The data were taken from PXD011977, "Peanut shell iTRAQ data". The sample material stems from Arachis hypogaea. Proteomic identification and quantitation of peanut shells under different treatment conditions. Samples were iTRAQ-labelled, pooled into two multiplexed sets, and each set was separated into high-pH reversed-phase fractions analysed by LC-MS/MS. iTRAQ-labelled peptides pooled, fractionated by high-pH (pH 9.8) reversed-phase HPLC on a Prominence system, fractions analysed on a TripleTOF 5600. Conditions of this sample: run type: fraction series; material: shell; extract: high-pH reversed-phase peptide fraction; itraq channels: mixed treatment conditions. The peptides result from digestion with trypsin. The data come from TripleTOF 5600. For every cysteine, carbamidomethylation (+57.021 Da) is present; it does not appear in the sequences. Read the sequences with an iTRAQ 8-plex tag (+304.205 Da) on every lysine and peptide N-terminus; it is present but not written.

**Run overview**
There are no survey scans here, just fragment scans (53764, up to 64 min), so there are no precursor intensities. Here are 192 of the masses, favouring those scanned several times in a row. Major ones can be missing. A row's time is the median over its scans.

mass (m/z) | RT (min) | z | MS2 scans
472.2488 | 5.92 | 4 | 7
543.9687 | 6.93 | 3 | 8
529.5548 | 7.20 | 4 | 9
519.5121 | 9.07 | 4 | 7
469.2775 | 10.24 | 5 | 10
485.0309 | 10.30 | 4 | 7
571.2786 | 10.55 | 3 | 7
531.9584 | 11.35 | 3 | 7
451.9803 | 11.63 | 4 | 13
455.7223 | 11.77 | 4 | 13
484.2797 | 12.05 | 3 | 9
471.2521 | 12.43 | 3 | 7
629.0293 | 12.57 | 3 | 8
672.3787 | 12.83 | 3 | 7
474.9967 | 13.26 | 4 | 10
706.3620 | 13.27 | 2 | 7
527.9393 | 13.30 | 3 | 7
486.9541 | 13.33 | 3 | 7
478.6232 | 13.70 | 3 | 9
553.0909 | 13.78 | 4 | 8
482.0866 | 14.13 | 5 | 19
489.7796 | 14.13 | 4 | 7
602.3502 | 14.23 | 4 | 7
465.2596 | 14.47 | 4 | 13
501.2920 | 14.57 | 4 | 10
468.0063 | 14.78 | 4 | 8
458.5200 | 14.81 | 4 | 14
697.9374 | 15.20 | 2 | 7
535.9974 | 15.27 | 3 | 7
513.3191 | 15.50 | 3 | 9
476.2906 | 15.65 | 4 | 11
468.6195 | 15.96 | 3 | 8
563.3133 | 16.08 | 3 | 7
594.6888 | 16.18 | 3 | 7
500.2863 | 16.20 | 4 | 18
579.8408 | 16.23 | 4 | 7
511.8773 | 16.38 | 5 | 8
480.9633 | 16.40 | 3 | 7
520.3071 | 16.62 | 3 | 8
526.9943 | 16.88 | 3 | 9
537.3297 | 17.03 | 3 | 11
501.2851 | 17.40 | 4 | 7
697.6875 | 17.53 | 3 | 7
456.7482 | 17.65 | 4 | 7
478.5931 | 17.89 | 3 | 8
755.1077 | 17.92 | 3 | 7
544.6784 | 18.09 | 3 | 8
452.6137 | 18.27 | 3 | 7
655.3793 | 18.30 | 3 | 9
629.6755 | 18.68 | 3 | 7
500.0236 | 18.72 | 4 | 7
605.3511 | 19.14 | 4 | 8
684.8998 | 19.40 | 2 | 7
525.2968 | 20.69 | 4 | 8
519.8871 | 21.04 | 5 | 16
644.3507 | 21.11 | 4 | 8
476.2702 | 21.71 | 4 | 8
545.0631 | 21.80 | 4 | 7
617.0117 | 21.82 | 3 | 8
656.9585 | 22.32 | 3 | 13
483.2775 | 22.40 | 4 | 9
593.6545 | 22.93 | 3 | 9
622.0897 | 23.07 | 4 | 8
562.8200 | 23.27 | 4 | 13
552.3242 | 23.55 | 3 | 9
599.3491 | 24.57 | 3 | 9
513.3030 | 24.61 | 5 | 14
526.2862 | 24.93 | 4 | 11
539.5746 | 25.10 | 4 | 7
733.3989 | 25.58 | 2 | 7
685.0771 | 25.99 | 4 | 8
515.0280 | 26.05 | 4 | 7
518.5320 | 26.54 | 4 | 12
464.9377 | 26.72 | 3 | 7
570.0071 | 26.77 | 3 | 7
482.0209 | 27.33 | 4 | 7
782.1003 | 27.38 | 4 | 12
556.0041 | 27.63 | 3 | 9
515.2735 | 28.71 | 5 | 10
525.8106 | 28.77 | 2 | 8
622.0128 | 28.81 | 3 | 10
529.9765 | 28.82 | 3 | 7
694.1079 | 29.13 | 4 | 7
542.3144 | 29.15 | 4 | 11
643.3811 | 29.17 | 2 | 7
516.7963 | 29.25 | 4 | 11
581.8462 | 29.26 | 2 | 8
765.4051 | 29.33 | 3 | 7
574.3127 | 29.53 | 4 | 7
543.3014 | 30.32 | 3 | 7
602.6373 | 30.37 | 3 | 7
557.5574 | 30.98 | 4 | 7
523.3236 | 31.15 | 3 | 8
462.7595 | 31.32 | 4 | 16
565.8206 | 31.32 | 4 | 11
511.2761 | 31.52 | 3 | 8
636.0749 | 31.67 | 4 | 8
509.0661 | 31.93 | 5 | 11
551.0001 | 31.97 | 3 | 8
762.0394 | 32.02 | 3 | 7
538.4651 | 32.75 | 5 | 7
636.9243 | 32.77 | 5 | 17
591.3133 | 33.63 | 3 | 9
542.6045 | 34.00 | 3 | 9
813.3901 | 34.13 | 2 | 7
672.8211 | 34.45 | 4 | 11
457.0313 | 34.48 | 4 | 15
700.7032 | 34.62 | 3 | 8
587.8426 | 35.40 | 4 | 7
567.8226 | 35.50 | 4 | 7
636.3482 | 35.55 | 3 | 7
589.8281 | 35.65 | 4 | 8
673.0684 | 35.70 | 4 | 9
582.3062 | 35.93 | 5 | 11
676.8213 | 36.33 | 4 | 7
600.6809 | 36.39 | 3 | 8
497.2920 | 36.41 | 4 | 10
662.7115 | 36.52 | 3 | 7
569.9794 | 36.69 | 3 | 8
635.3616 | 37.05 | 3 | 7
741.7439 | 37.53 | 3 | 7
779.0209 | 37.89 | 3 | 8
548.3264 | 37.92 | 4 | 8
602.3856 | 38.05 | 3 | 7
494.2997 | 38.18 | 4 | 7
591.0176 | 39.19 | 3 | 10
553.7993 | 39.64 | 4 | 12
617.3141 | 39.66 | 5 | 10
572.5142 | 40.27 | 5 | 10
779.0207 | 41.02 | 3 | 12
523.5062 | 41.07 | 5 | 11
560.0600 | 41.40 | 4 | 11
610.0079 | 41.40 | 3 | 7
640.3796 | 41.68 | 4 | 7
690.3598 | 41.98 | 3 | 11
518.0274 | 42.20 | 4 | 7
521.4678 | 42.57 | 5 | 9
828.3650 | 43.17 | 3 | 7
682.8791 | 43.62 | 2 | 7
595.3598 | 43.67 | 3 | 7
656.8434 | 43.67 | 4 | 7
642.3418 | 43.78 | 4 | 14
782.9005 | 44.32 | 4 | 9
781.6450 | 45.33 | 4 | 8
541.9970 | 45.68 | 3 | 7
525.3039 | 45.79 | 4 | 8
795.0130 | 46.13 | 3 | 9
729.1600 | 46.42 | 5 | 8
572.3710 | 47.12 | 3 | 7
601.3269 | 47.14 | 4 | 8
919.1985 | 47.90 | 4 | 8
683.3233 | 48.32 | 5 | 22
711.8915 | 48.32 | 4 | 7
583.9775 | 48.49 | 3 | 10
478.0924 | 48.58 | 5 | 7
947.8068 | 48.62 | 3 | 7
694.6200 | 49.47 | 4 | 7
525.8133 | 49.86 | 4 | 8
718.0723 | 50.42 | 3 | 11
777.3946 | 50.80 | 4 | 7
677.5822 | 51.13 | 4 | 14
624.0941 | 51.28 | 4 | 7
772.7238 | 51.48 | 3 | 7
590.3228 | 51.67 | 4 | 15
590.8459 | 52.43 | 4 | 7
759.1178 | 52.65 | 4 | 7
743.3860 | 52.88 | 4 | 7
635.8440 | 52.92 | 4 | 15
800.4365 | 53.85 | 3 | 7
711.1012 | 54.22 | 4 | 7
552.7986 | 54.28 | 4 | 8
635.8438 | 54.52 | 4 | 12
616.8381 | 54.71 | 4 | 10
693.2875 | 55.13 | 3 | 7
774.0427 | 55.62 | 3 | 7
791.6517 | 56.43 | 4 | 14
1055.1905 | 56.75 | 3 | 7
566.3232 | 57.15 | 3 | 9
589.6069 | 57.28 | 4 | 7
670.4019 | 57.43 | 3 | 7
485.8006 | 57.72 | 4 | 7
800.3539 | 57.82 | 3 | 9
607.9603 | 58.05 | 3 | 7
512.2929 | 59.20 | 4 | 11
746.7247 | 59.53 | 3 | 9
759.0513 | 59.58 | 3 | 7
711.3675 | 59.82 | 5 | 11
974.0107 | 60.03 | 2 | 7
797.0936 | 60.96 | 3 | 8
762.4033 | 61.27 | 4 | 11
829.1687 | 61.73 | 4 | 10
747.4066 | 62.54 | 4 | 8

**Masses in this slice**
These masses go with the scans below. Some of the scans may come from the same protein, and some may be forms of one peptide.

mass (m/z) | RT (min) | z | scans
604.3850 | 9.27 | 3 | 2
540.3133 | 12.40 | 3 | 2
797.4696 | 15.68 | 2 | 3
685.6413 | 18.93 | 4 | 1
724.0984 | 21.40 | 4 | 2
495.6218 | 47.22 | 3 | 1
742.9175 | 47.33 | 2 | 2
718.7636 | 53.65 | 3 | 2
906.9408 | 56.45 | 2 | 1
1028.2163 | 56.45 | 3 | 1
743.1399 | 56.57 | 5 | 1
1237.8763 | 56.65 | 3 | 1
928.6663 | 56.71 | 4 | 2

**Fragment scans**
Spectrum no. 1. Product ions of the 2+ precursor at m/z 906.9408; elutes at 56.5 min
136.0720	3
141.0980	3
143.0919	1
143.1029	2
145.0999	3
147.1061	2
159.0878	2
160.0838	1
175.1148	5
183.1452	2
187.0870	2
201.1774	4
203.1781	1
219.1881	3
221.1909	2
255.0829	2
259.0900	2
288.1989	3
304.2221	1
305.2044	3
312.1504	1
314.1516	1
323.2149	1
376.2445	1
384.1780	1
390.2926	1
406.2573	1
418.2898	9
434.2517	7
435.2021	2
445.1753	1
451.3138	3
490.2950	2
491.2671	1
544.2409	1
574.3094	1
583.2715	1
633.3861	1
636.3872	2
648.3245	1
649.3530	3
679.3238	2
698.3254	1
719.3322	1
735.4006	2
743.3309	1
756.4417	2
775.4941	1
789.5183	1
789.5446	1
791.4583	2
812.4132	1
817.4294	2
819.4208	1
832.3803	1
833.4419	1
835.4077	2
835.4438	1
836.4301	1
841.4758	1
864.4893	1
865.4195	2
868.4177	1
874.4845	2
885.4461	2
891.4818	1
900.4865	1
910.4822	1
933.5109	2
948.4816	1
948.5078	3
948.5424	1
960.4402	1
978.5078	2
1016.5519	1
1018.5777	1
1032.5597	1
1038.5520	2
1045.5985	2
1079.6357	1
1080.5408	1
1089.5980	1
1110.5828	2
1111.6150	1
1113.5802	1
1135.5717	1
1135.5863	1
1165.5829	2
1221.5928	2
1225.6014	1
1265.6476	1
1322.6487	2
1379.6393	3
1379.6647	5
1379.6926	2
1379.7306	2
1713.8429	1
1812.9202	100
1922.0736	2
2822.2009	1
Interpreted peaks:
  435.2021 y3
  679.3238 y5
  865.4195 y6
  978.5078 y7
  1221.5928 y9
  1322.6487 y10
  1379.6647 y11
  434.2517 b1
  491.2671 b2
  649.3530 b4
  948.5078 b6
  1265.6476 b8
  574.3094 b3-H2O
  817.4294 b5-H2O
  406.2573 a1
  1812.9202 precursor
Putative peptide: EGTGWLWMIMER, 0.90

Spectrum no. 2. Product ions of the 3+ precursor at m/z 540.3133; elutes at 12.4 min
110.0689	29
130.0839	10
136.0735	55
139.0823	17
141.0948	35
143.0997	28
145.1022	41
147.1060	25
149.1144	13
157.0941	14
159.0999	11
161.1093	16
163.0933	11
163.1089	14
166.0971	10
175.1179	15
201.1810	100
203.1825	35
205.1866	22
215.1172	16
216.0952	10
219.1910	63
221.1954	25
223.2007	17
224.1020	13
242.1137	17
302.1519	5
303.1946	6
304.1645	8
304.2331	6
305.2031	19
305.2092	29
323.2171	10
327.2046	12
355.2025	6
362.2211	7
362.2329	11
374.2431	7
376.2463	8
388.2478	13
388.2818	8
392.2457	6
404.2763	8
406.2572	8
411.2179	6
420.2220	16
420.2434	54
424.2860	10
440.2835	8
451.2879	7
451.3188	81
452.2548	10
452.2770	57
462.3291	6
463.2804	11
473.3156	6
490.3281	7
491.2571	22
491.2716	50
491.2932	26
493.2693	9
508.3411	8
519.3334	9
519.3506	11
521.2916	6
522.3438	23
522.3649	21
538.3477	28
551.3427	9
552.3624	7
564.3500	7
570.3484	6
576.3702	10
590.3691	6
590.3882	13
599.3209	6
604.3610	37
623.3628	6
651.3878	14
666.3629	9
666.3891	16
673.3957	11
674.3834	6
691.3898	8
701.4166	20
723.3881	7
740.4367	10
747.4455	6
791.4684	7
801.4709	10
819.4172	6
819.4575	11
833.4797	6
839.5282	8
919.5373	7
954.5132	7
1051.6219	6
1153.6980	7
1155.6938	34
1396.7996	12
Interpreted peaks:
  451.3188 y1
  538.3477 y2
  701.4166 y3
  420.2434 b1
  491.2716 b2
  604.3610 b3
  691.3898 b4
  819.4575 b5
  392.2457 a1
  463.2804 a2
  576.3702 a3
  136.0735 imm(Y)
Putative peptide: DAISQVYSK, 0.99

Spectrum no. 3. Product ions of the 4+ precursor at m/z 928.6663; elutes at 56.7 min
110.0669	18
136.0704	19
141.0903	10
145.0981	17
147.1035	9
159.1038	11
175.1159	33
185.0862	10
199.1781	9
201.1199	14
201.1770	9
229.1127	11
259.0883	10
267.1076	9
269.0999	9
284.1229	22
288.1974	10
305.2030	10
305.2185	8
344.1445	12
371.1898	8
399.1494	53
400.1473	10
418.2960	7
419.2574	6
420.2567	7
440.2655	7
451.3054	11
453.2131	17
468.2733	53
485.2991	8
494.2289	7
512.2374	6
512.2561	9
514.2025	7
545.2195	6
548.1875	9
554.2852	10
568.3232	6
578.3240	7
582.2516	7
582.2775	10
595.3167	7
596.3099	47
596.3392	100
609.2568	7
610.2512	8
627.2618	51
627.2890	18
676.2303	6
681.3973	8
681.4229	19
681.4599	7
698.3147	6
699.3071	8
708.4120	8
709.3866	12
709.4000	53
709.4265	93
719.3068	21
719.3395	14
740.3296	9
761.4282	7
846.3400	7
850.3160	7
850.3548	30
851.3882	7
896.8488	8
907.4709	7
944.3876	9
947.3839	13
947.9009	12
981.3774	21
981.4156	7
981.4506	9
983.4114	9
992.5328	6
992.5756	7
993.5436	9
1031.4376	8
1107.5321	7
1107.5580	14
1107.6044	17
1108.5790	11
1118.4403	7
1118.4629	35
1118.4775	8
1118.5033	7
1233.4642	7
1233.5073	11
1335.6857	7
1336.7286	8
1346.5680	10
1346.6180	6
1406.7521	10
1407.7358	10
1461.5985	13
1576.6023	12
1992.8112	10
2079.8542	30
Interpreted peaks:
  175.1159 y1
  453.2131 y3
  582.2516 y4
  719.3068 y5
  850.3548 y6
  284.1229 y6+++
  981.3774 y7
  1118.4403 y8
  1233.4642 y9
  1346.5680 y10
  1461.5985 y11
  1576.6023 y12
  846.3400 y13++
  896.8488 y14++
  947.3839 y15++
  1992.8112 y16
  2079.8542 y17
  468.2733 b1
  596.3392 b2
  709.4265 b3
  992.5328 b6
  1107.5580 b7
  1335.6857 b9
  1031.4376 y17-H2O++
  578.3240 b2-H2O
  681.4229 a3
  344.1445 internal DLD
  399.1494 internal PGED
  400.1473 internal HMM
  512.2374 internal PGEDL
  627.2618 internal PGEDLD
Putative peptide: YQLPGEDLDALISVTTDDDLDHMMHEYDR, 0.99

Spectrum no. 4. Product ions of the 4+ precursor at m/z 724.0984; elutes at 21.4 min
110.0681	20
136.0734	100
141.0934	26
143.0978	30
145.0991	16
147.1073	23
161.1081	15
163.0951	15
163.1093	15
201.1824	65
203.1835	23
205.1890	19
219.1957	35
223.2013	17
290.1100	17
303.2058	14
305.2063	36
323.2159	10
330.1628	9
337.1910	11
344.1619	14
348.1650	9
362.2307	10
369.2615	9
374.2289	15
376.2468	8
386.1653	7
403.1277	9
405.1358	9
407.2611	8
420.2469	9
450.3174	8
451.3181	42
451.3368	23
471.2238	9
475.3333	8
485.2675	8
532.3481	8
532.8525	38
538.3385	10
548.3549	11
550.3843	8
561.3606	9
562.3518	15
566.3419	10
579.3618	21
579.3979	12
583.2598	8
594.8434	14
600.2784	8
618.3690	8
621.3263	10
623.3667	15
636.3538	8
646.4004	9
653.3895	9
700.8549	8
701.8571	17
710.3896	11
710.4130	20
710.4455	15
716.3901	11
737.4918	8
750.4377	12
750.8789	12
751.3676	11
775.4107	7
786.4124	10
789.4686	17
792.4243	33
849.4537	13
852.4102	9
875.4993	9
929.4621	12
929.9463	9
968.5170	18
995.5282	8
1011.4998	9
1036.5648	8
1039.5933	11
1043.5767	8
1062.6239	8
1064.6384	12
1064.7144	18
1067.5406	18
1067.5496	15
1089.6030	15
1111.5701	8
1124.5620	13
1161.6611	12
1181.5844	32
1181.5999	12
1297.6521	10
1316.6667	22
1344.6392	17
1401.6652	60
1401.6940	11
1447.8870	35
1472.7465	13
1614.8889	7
Interpreted peaks:
  451.3181 y1
  710.4130 y3
  548.3549 b2
  792.4243 b4
  849.4537 b5
  1067.5406 b7
  1124.5620 b8
  1181.5844 b9
  1344.6392 b10
  1401.6652 b11
  750.8789 b12++
  562.3518 y2-NH3
  136.0734 imm(Y)
Putative peptide: RSEDGFAGGYGVAGGGDYYMQK, 0.99

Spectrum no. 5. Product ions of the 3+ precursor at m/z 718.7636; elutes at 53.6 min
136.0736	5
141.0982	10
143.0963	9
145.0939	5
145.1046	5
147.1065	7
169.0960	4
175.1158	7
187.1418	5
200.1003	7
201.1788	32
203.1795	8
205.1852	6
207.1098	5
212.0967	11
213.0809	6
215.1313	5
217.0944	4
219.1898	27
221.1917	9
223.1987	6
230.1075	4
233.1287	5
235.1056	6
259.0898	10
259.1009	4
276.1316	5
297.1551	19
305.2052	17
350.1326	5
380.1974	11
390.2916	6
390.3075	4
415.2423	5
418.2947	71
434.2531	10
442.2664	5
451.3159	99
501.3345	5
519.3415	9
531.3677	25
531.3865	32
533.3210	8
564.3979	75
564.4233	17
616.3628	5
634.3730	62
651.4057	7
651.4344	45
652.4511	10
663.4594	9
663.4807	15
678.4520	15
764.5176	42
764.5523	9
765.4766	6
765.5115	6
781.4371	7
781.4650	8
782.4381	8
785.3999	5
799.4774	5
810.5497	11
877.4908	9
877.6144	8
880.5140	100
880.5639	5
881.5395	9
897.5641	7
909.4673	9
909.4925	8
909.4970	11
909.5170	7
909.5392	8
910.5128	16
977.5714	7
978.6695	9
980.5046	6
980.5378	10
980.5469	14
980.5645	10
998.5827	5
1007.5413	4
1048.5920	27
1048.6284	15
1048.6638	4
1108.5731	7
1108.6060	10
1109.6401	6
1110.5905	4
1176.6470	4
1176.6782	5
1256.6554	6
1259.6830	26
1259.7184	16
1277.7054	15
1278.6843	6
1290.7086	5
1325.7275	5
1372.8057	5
Interpreted peaks:
  451.3159 y1
  564.3979 y2
  651.4344 y3
  764.5176 y4
  877.6144 y5
  978.6695 y6
  418.2947 b1
  531.3865 b2
  678.4520 b3
  765.4766 b4
  880.5140 b5
  977.5714 b6
  1048.5920 b7
  1176.6470 b8
  1277.7054 b9
  1372.8057 y10-NH3
  1259.6830 b9-H2O
  390.3075 a1
  169.0960 internal PA
  235.1056 internal FS
  297.1551 internal PAQ
  350.1326 internal FSD
Putative peptide: LIFSDPAQTLISLK, 0.99

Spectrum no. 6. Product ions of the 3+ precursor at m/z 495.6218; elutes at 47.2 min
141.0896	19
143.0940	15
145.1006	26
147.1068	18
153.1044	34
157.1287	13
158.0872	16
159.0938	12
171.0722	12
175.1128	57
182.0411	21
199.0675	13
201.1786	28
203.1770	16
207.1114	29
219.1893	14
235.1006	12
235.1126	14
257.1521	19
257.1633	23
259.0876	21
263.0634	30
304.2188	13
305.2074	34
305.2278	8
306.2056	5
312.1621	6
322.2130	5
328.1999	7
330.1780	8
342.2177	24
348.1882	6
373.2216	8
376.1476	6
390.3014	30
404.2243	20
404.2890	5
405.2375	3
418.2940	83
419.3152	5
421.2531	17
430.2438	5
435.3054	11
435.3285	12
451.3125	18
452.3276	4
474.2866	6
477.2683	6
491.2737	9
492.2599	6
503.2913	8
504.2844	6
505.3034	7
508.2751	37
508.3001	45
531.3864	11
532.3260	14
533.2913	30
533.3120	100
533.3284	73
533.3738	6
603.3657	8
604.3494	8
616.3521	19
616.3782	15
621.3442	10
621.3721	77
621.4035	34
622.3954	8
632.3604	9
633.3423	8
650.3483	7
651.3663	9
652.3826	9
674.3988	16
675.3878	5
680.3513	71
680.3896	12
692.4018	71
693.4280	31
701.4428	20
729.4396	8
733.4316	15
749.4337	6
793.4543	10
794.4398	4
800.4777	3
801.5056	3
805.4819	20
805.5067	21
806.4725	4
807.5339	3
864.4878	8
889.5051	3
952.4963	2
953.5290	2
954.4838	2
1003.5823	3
Interpreted peaks:
  421.2531 y3
  508.2751 y4
  621.3721 y5
  692.4018 y6
  805.4819 y7
  418.2940 b1
  533.3284 b2
  680.3513 b3
  793.4543 b4
  864.4878 b5
  257.1633 y2-NH3
  404.2243 y3-NH3
  603.3657 y5-H2O
  604.3494 y5-NH3
  674.3988 y6-H2O
  675.3878 y6-NH3
  729.4396 b4-CH4SO
  800.4777 b5-CH4SO
  390.3014 a1
  474.2866 precursor-CH4SO+++
  330.1780 internal LSF-H2O
  348.1882 internal LSF
Putative peptide: IDM(ox)IALSFVR, 0.99

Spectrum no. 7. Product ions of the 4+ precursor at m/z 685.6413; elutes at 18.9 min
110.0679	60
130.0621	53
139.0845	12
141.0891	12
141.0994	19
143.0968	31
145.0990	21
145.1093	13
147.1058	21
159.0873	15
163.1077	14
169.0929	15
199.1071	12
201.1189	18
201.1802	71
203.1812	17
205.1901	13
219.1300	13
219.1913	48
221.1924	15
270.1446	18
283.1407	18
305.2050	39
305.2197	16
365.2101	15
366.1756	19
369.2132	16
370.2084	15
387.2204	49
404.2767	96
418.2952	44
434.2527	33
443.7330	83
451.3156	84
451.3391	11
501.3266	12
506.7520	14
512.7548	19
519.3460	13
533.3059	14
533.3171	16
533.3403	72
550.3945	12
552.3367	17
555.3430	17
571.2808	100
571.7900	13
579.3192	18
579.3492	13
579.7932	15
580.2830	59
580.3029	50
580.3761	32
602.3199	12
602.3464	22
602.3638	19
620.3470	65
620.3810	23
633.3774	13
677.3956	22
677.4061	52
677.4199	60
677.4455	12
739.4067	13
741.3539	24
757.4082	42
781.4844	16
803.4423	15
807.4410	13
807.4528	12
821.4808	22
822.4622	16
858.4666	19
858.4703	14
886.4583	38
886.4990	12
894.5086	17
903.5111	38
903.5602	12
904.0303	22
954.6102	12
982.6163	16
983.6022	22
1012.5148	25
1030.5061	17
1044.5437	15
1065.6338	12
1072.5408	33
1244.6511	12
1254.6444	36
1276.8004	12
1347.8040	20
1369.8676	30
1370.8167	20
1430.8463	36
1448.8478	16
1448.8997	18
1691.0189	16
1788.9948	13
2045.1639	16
Interpreted peaks:
  451.3156 y1
  677.4199 y3
  821.4808 y5
  418.2952 b1
  519.3460 b2
  633.3774 b3
  533.3403 b4++
  1276.8004 b6
  1347.8040 b7
  1448.8478 b8
  781.4844 b9++
  1691.0189 b10
  903.5111 b11++
  803.4423 y5-H2O
  501.3266 b2-H2O
  1430.8463 b8-H2O
  1788.9948 b11-NH3
  894.5086 b11-H2O++
  2045.1639 b14-H2O
  283.1407 internal PNA
Putative peptide: LTNKPNATIEDIGSPEK, 0.99

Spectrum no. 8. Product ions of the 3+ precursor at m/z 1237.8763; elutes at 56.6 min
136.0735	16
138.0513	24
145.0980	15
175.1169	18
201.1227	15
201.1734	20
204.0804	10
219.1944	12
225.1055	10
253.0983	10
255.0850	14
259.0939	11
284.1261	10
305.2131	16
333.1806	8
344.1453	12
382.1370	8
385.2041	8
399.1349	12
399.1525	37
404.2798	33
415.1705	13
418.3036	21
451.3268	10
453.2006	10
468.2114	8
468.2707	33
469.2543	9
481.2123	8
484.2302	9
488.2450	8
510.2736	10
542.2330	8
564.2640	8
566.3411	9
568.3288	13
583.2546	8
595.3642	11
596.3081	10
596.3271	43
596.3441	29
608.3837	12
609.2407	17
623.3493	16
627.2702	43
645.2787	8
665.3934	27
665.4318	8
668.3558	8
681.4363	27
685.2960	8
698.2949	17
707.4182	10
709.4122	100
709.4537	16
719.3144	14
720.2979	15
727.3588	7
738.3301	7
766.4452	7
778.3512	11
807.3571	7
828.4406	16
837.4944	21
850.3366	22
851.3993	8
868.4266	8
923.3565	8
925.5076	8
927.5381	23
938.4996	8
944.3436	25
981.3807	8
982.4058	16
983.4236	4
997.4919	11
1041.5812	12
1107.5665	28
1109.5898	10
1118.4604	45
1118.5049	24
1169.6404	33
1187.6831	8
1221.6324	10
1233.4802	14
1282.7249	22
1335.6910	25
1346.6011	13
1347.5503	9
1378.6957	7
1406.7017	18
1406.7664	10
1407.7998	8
The same neutral mass as scan 3, at another charge and at about the same time. Recurring here: scan 3's b7, b9, y1, y5, y6, y7, y8 and y9.
Interpreted peaks:
  175.1169 y1
  453.2006 y3
  719.3144 y5
  850.3366 y6
  981.3807 y7
  1118.4604 y8
  1233.4802 y9
  468.2707 b1
  596.3271 b2
  709.4122 b3
  1107.5665 b7
  1335.6910 b9
  1406.7017 b10
  568.3288 a2
  681.4363 a3
  1378.6957 a10
  136.0735 imm(Y)
Putative peptide: YQLPGEDLDALISVTTDDDLDHMMHEYDR, 0.90

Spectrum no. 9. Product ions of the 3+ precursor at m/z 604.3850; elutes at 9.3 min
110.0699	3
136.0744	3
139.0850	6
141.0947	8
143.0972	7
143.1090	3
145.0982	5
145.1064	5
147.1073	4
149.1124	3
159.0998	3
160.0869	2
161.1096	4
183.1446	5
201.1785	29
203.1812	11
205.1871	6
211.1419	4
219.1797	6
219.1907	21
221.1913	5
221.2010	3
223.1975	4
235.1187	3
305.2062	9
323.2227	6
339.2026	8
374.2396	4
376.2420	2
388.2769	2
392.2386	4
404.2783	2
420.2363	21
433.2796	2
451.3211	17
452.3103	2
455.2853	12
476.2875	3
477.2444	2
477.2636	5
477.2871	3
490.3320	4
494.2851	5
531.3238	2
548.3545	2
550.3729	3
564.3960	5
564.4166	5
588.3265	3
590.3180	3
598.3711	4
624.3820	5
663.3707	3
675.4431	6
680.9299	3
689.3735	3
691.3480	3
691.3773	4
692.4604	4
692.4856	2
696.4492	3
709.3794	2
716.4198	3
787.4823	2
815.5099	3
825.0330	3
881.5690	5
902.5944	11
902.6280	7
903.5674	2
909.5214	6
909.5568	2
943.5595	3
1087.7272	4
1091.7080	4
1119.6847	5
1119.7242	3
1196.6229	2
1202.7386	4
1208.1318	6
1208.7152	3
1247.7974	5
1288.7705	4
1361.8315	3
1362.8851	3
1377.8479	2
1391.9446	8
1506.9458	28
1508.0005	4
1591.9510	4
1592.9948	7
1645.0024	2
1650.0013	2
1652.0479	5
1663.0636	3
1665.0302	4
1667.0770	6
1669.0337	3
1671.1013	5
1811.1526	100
Interpreted peaks:
  451.3211 y1
  564.3960 y2
  692.4604 y3
  902.5944 y5
  1391.9446 y7
  420.2363 b1
  477.2636 b2
  909.5568 b3
  455.2853 b3++
  1119.6847 b5
  624.3820 b6++
  680.9299 b7++
  675.4431 y3-NH3
  392.2386 a1
  881.5690 a3
  1091.7080 a5
  1811.1526 precursor
Putative peptide: DGKPIQLK, 0.99

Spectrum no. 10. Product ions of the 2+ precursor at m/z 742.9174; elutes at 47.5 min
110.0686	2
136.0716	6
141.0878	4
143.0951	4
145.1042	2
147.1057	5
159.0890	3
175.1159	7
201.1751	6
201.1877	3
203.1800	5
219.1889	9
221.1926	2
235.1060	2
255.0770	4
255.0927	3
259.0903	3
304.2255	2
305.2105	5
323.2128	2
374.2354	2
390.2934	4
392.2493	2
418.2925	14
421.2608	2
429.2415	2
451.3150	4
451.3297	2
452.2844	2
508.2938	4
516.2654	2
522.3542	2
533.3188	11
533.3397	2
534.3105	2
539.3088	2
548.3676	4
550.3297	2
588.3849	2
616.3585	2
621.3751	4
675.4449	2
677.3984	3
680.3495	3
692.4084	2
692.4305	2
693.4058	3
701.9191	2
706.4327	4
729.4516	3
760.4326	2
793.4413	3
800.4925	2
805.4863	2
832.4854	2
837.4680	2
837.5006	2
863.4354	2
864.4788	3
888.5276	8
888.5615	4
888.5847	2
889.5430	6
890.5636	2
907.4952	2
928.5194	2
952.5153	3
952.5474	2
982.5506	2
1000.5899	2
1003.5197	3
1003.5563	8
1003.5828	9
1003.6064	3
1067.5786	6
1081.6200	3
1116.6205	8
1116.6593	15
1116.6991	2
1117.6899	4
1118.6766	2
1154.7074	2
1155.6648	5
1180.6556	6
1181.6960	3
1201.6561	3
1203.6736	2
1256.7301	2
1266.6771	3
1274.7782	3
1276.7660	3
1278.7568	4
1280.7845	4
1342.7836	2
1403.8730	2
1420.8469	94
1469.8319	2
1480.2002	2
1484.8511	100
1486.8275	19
The same neutral mass as scan 6, in a different charge state and at about the same time. The peaks in common include scan 6's b2, b3, b4, b5, y3, y5, y6 and y7.
Interpreted peaks:
  175.1159 y1
  421.2608 y3
  508.2938 y4
  621.3751 y5
  692.4084 y6
  805.4863 y7
  952.5153 y8
  418.2925 b1
  533.3188 b2
  680.3495 b3
  793.4413 b4
  864.4788 b5
  888.5276 y8-CH4SO
  1003.5563 y9-CH4SO
  616.3585 b3-CH4SO
  1000.5899 b7-CH4SO
  390.2934 a1
  305.2105 cleaved tag
Putative peptide: IDM(ox)IALSFVR, 0.90

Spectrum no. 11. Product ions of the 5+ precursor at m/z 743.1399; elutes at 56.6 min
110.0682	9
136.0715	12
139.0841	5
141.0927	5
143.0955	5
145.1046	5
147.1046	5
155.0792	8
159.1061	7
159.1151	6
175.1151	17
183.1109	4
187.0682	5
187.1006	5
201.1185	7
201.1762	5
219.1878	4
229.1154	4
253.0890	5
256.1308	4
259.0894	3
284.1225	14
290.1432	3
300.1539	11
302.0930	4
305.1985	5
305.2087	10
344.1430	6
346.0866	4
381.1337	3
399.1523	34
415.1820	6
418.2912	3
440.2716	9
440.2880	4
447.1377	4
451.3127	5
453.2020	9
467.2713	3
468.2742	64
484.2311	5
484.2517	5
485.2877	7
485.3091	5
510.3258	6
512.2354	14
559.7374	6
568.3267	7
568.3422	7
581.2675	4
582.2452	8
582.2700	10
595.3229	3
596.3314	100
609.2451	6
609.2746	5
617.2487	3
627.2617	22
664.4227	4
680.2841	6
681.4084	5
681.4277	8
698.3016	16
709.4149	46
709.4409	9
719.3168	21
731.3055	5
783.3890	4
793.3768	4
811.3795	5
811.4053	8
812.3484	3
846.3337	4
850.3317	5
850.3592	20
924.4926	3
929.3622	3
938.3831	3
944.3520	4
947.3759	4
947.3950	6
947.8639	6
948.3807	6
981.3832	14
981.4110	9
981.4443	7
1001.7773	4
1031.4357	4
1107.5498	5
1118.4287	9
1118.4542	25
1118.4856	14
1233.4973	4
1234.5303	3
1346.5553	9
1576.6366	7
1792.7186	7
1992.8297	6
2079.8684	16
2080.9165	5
Same neutral mass as scan 3, at another charge and at about the same time. Shared peaks include that scan's y7, y8, y10, y12, y13++, y15++, y16 and y17.
Interpreted peaks:
  290.1432 y2
  453.2020 y3
  582.2452 y4
  719.3168 y5
  850.3592 y6
  284.1225 y6+++
  981.3832 y7
  1118.4542 y8
  559.7374 y8++
  1233.4973 y9
  617.2487 y9++
  1346.5553 y10
  731.3055 y11++
  1576.6366 y12
  846.3337 y13++
  1792.7186 y14
  947.3759 y15++
  1992.8297 y16
  2079.8684 y17
  1001.7773 y26+++
  468.2742 b1
  596.3314 b2
  709.4149 b3
  1107.5498 b7
  938.3831 y15-H2O++
  1031.4357 y17-H2O++
  440.2880 a1
  568.3422 a2
  681.4277 a3
  399.1523 internal PGED
  415.1820 internal GEDL
  447.1377 internal TDDD
  512.2354 internal PGEDL
  627.2617 internal PGEDLD
Putative peptide: YQLPGEDLDALISVTTDDDLDHMMHEYDR, 0.99

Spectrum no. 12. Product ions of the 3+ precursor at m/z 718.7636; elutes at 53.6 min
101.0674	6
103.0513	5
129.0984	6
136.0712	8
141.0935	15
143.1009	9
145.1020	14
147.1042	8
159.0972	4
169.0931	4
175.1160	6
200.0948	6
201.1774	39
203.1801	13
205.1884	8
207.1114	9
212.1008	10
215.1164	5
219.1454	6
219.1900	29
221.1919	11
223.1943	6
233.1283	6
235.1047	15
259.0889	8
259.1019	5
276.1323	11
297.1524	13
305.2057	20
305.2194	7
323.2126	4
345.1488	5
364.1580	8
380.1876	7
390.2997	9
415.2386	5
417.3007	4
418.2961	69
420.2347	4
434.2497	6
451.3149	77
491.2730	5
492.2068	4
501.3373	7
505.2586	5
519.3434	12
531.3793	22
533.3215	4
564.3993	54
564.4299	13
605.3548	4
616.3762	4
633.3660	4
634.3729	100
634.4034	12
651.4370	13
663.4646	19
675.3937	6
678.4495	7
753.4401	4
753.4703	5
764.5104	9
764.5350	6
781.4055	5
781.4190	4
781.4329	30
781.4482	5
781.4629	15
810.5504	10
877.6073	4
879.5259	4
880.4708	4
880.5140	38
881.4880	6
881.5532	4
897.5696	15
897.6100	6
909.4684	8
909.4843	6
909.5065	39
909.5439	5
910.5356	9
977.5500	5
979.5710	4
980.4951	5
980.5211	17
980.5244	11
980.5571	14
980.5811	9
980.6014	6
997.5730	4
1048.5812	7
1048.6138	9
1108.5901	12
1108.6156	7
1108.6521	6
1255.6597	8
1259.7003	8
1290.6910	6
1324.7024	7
The same precursor as scan 5 and at about the same time. Shared peaks include scan 5's b5, b6, b7, y1, y2, y3, y4 and y5.
Interpreted peaks:
  451.3149 y1
  564.3993 y2
  651.4370 y3
  764.5104 y4
  877.6073 y5
  418.2961 b1
  531.3793 b2
  678.4495 b3
  880.5140 b5
  977.5500 b6
  1048.6138 b7
  634.4034 y3-NH3
  1259.7003 b9-H2O
  390.2997 a1
Putative peptide: LIFSDPAQTLISLK, 0.99

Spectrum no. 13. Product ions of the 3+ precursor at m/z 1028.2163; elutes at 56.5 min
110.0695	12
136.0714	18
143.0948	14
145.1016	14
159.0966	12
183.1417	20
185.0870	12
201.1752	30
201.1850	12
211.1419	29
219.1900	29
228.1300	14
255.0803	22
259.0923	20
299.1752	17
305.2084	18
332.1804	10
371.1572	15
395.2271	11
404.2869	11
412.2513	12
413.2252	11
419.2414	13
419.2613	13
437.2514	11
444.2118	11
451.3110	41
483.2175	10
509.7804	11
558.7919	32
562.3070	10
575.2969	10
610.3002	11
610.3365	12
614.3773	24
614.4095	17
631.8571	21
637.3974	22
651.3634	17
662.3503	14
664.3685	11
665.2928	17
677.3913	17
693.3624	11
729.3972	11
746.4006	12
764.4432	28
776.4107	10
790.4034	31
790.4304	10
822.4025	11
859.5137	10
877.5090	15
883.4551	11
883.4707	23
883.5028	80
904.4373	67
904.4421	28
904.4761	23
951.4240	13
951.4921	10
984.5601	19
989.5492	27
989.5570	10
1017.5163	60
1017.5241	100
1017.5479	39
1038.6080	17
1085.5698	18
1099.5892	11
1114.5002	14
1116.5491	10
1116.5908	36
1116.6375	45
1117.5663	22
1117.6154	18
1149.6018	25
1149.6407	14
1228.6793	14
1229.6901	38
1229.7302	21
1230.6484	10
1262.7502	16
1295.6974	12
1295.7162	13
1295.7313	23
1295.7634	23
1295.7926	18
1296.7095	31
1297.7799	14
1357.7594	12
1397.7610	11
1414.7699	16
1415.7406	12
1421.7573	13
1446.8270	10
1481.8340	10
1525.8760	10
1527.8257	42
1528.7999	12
Interpreted peaks:
  451.3110 y1
  614.3773 y2
  729.3972 y3
  883.4707 y5
  1085.5698 y7
  1295.7162 y9
  419.2613 b1
  662.3503 b3
  790.4034 b4
  904.4421 b5
  1017.5241 b6
  1116.5908 b7
  1229.6901 b8
  1414.7699 b10
  1527.8257 b11
  299.1752 y2-NH3++
  883.5028 y13-NH3++
  1099.5892 b7-NH3
  371.1572 internal TPGD
  412.2513 internal LANL
Putative peptide: NENQNLVLANLFIPLTTPGDYK, 0.99

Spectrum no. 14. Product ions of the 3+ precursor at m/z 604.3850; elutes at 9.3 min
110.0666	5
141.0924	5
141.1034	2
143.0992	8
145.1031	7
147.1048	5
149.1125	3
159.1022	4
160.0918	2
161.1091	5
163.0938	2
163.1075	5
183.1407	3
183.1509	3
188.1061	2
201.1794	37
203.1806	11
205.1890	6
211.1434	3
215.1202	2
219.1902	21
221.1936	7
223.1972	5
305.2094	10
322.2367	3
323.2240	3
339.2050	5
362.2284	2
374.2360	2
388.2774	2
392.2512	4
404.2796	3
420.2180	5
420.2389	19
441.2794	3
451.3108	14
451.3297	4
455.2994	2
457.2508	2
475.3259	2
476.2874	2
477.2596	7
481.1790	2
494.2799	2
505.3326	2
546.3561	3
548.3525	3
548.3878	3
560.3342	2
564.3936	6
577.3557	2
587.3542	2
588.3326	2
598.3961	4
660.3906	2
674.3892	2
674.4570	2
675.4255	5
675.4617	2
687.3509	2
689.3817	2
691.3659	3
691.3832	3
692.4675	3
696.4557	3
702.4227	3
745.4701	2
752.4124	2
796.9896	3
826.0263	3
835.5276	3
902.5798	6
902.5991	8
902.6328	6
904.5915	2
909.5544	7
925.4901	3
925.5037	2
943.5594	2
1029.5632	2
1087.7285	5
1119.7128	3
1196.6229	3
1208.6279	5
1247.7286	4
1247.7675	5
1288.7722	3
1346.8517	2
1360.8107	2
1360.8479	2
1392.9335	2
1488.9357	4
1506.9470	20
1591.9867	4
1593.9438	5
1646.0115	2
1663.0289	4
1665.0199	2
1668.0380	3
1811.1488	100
The same precursor as scan 9 and at about the same time. Recurring here: scan 9's b1, b2, b3, y1, y2, y3 and y5.
Interpreted peaks:
  451.3108 y1
  564.3936 y2
  692.4675 y3
  902.5991 y5
  696.4557 y7++
  420.2389 b1
  477.2596 b2
  909.5544 b3
  1119.7128 b5
  1247.7675 b6
  1360.8479 b7
  675.4255 y3-NH3
  392.2512 a1
  598.3961 precursor-H2O+++
  1811.1488 precursor
  305.2094 cleaved tag
Putative peptide: DGKPIQLK, 0.99

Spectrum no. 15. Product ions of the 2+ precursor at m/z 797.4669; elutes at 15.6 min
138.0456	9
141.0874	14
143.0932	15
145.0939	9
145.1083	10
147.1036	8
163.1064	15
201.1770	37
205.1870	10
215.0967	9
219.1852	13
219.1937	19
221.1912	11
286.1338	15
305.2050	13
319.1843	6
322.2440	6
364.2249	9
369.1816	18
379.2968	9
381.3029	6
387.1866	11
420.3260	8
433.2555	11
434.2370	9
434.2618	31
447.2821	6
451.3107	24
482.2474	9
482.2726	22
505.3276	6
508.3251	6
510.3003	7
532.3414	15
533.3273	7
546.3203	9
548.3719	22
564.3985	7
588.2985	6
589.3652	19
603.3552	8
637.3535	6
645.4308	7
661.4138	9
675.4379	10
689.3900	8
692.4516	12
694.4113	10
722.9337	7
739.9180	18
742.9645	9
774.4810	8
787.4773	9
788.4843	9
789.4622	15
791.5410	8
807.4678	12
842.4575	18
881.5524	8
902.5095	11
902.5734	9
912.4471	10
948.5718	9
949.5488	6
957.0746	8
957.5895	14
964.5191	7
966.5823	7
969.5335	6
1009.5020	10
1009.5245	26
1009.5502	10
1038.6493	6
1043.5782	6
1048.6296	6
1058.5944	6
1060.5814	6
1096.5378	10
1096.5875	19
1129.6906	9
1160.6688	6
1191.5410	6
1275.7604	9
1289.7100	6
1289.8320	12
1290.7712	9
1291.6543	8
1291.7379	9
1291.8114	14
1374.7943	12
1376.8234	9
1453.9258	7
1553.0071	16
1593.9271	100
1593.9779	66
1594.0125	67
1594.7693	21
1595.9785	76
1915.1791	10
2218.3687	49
Interpreted peaks:
  451.3107 y1
  564.3985 y2
  692.4516 y3
  949.5488 y5
  532.3414 b2
  645.4308 b3
  902.5095 b5
  675.4379 y3-NH3
  788.4843 precursor-H2O++
Putative peptide: VQICPQLK, 0.90

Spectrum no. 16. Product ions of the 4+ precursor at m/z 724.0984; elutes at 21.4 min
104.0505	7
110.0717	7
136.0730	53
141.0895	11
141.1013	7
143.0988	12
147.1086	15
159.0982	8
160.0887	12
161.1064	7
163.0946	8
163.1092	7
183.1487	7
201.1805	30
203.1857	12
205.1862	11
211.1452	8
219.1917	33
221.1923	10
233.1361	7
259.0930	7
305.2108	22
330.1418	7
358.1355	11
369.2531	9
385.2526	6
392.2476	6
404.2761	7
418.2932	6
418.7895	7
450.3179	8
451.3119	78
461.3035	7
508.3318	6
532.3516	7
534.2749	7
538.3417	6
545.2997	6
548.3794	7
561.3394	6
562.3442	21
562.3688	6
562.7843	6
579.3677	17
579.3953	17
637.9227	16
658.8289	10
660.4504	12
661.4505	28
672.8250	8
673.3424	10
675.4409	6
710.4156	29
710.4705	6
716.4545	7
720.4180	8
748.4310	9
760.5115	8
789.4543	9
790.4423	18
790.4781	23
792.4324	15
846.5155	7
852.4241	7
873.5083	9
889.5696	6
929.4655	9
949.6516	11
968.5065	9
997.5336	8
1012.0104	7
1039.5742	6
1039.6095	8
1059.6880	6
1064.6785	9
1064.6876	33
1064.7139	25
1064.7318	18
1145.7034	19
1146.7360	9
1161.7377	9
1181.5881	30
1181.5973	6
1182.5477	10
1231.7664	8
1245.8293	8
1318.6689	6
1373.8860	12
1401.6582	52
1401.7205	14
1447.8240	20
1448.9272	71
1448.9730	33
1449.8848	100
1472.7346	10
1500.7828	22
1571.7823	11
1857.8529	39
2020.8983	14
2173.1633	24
Same precursor as scan 4 and at about the same time. Shared peaks include that scan's b9, b11, y1 and y3.
Interpreted peaks:
  451.3119 y1
  579.3677 y2
  710.4156 y3
  534.2749 b7++
  562.7843 b8++
  1181.5881 b9
  672.8250 b10++
  1401.6582 b11
  1571.7823 b13
  1857.8529 b17
  2020.8983 b18
  562.3442 y2-NH3
  104.0505 imm(M)
  136.0730 imm(Y)
  305.2108 cleaved tag
Putative peptide: RSEDGFAGGYGVAGGGDYYMQK, 0.99

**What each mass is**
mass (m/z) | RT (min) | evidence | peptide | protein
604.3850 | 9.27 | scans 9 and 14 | DGKPIQLK | Pyruvate kinase (A0A445DHF2)
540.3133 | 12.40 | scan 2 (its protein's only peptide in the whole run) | DAISQVYSK | BSD domain-containing protein (A0A444ZBT0) (rests on one peptide)
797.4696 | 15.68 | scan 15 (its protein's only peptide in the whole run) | VQICPQLK | AAA+ ATPase domain-containing protein (A0A445E672) (rests on one peptide)
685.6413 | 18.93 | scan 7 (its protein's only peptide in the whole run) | LTNKPNATIEDIGSPEK | PsbP C-terminal domain-containing protein (A0A445B2D4) (rests on one peptide)
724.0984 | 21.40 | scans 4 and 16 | RSEDGFAGGYGVAGGGDYYMQK | PB1 domain-containing protein (A0A444ZX26)
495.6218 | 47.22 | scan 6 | IDM(ox)IALSFVR | Pyruvate kinase (A0A445DHF2)
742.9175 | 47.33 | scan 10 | IDM(ox)IALSFVR | Pyruvate kinase (A0A445DHF2)
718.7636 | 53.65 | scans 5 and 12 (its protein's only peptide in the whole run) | LIFSDPAQTLISLK | TBCC domain-containing protein 1 (A0A445CL94) (rests on one peptide)
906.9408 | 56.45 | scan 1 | EGTGWLWMIMER | NADH dehydrogenase [ubiquinone] flavoprotein 1, mitochondrial (A0A6B9VDM5)
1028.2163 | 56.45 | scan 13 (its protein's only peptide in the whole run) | NENQNLVLANLFIPLTTPGDYK | Cupin type-1 domain-containing protein (A0A445CKJ3) (rests on one peptide)
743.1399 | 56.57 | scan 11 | YQLPGEDLDALISVTTDDDLDHMMHEYDR | PB1 domain-containing protein (A0A444ZX26)
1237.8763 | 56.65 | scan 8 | YQLPGEDLDALISVTTDDDLDHMMHEYDR | PB1 domain-containing protein (A0A444ZX26)
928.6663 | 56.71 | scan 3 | YQLPGEDLDALISVTTDDDLDHMMHEYDR | PB1 domain-containing protein (A0A444ZX26)

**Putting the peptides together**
- Scans 3, 4, 8, 11 and 16: 2 peptides of PB1 domain-containing protein (Ahy_B03g063320, A0A444ZX26). These scans cover residues 102-130 and 275-296 of its 492 residues.
- Scans 6, 9, 10 and 14: 2 peptides of Pyruvate kinase (Ahy_A04g020321, A0A445DHF2). These scans cover residues 94-101 and 204-213 of its 507 residues.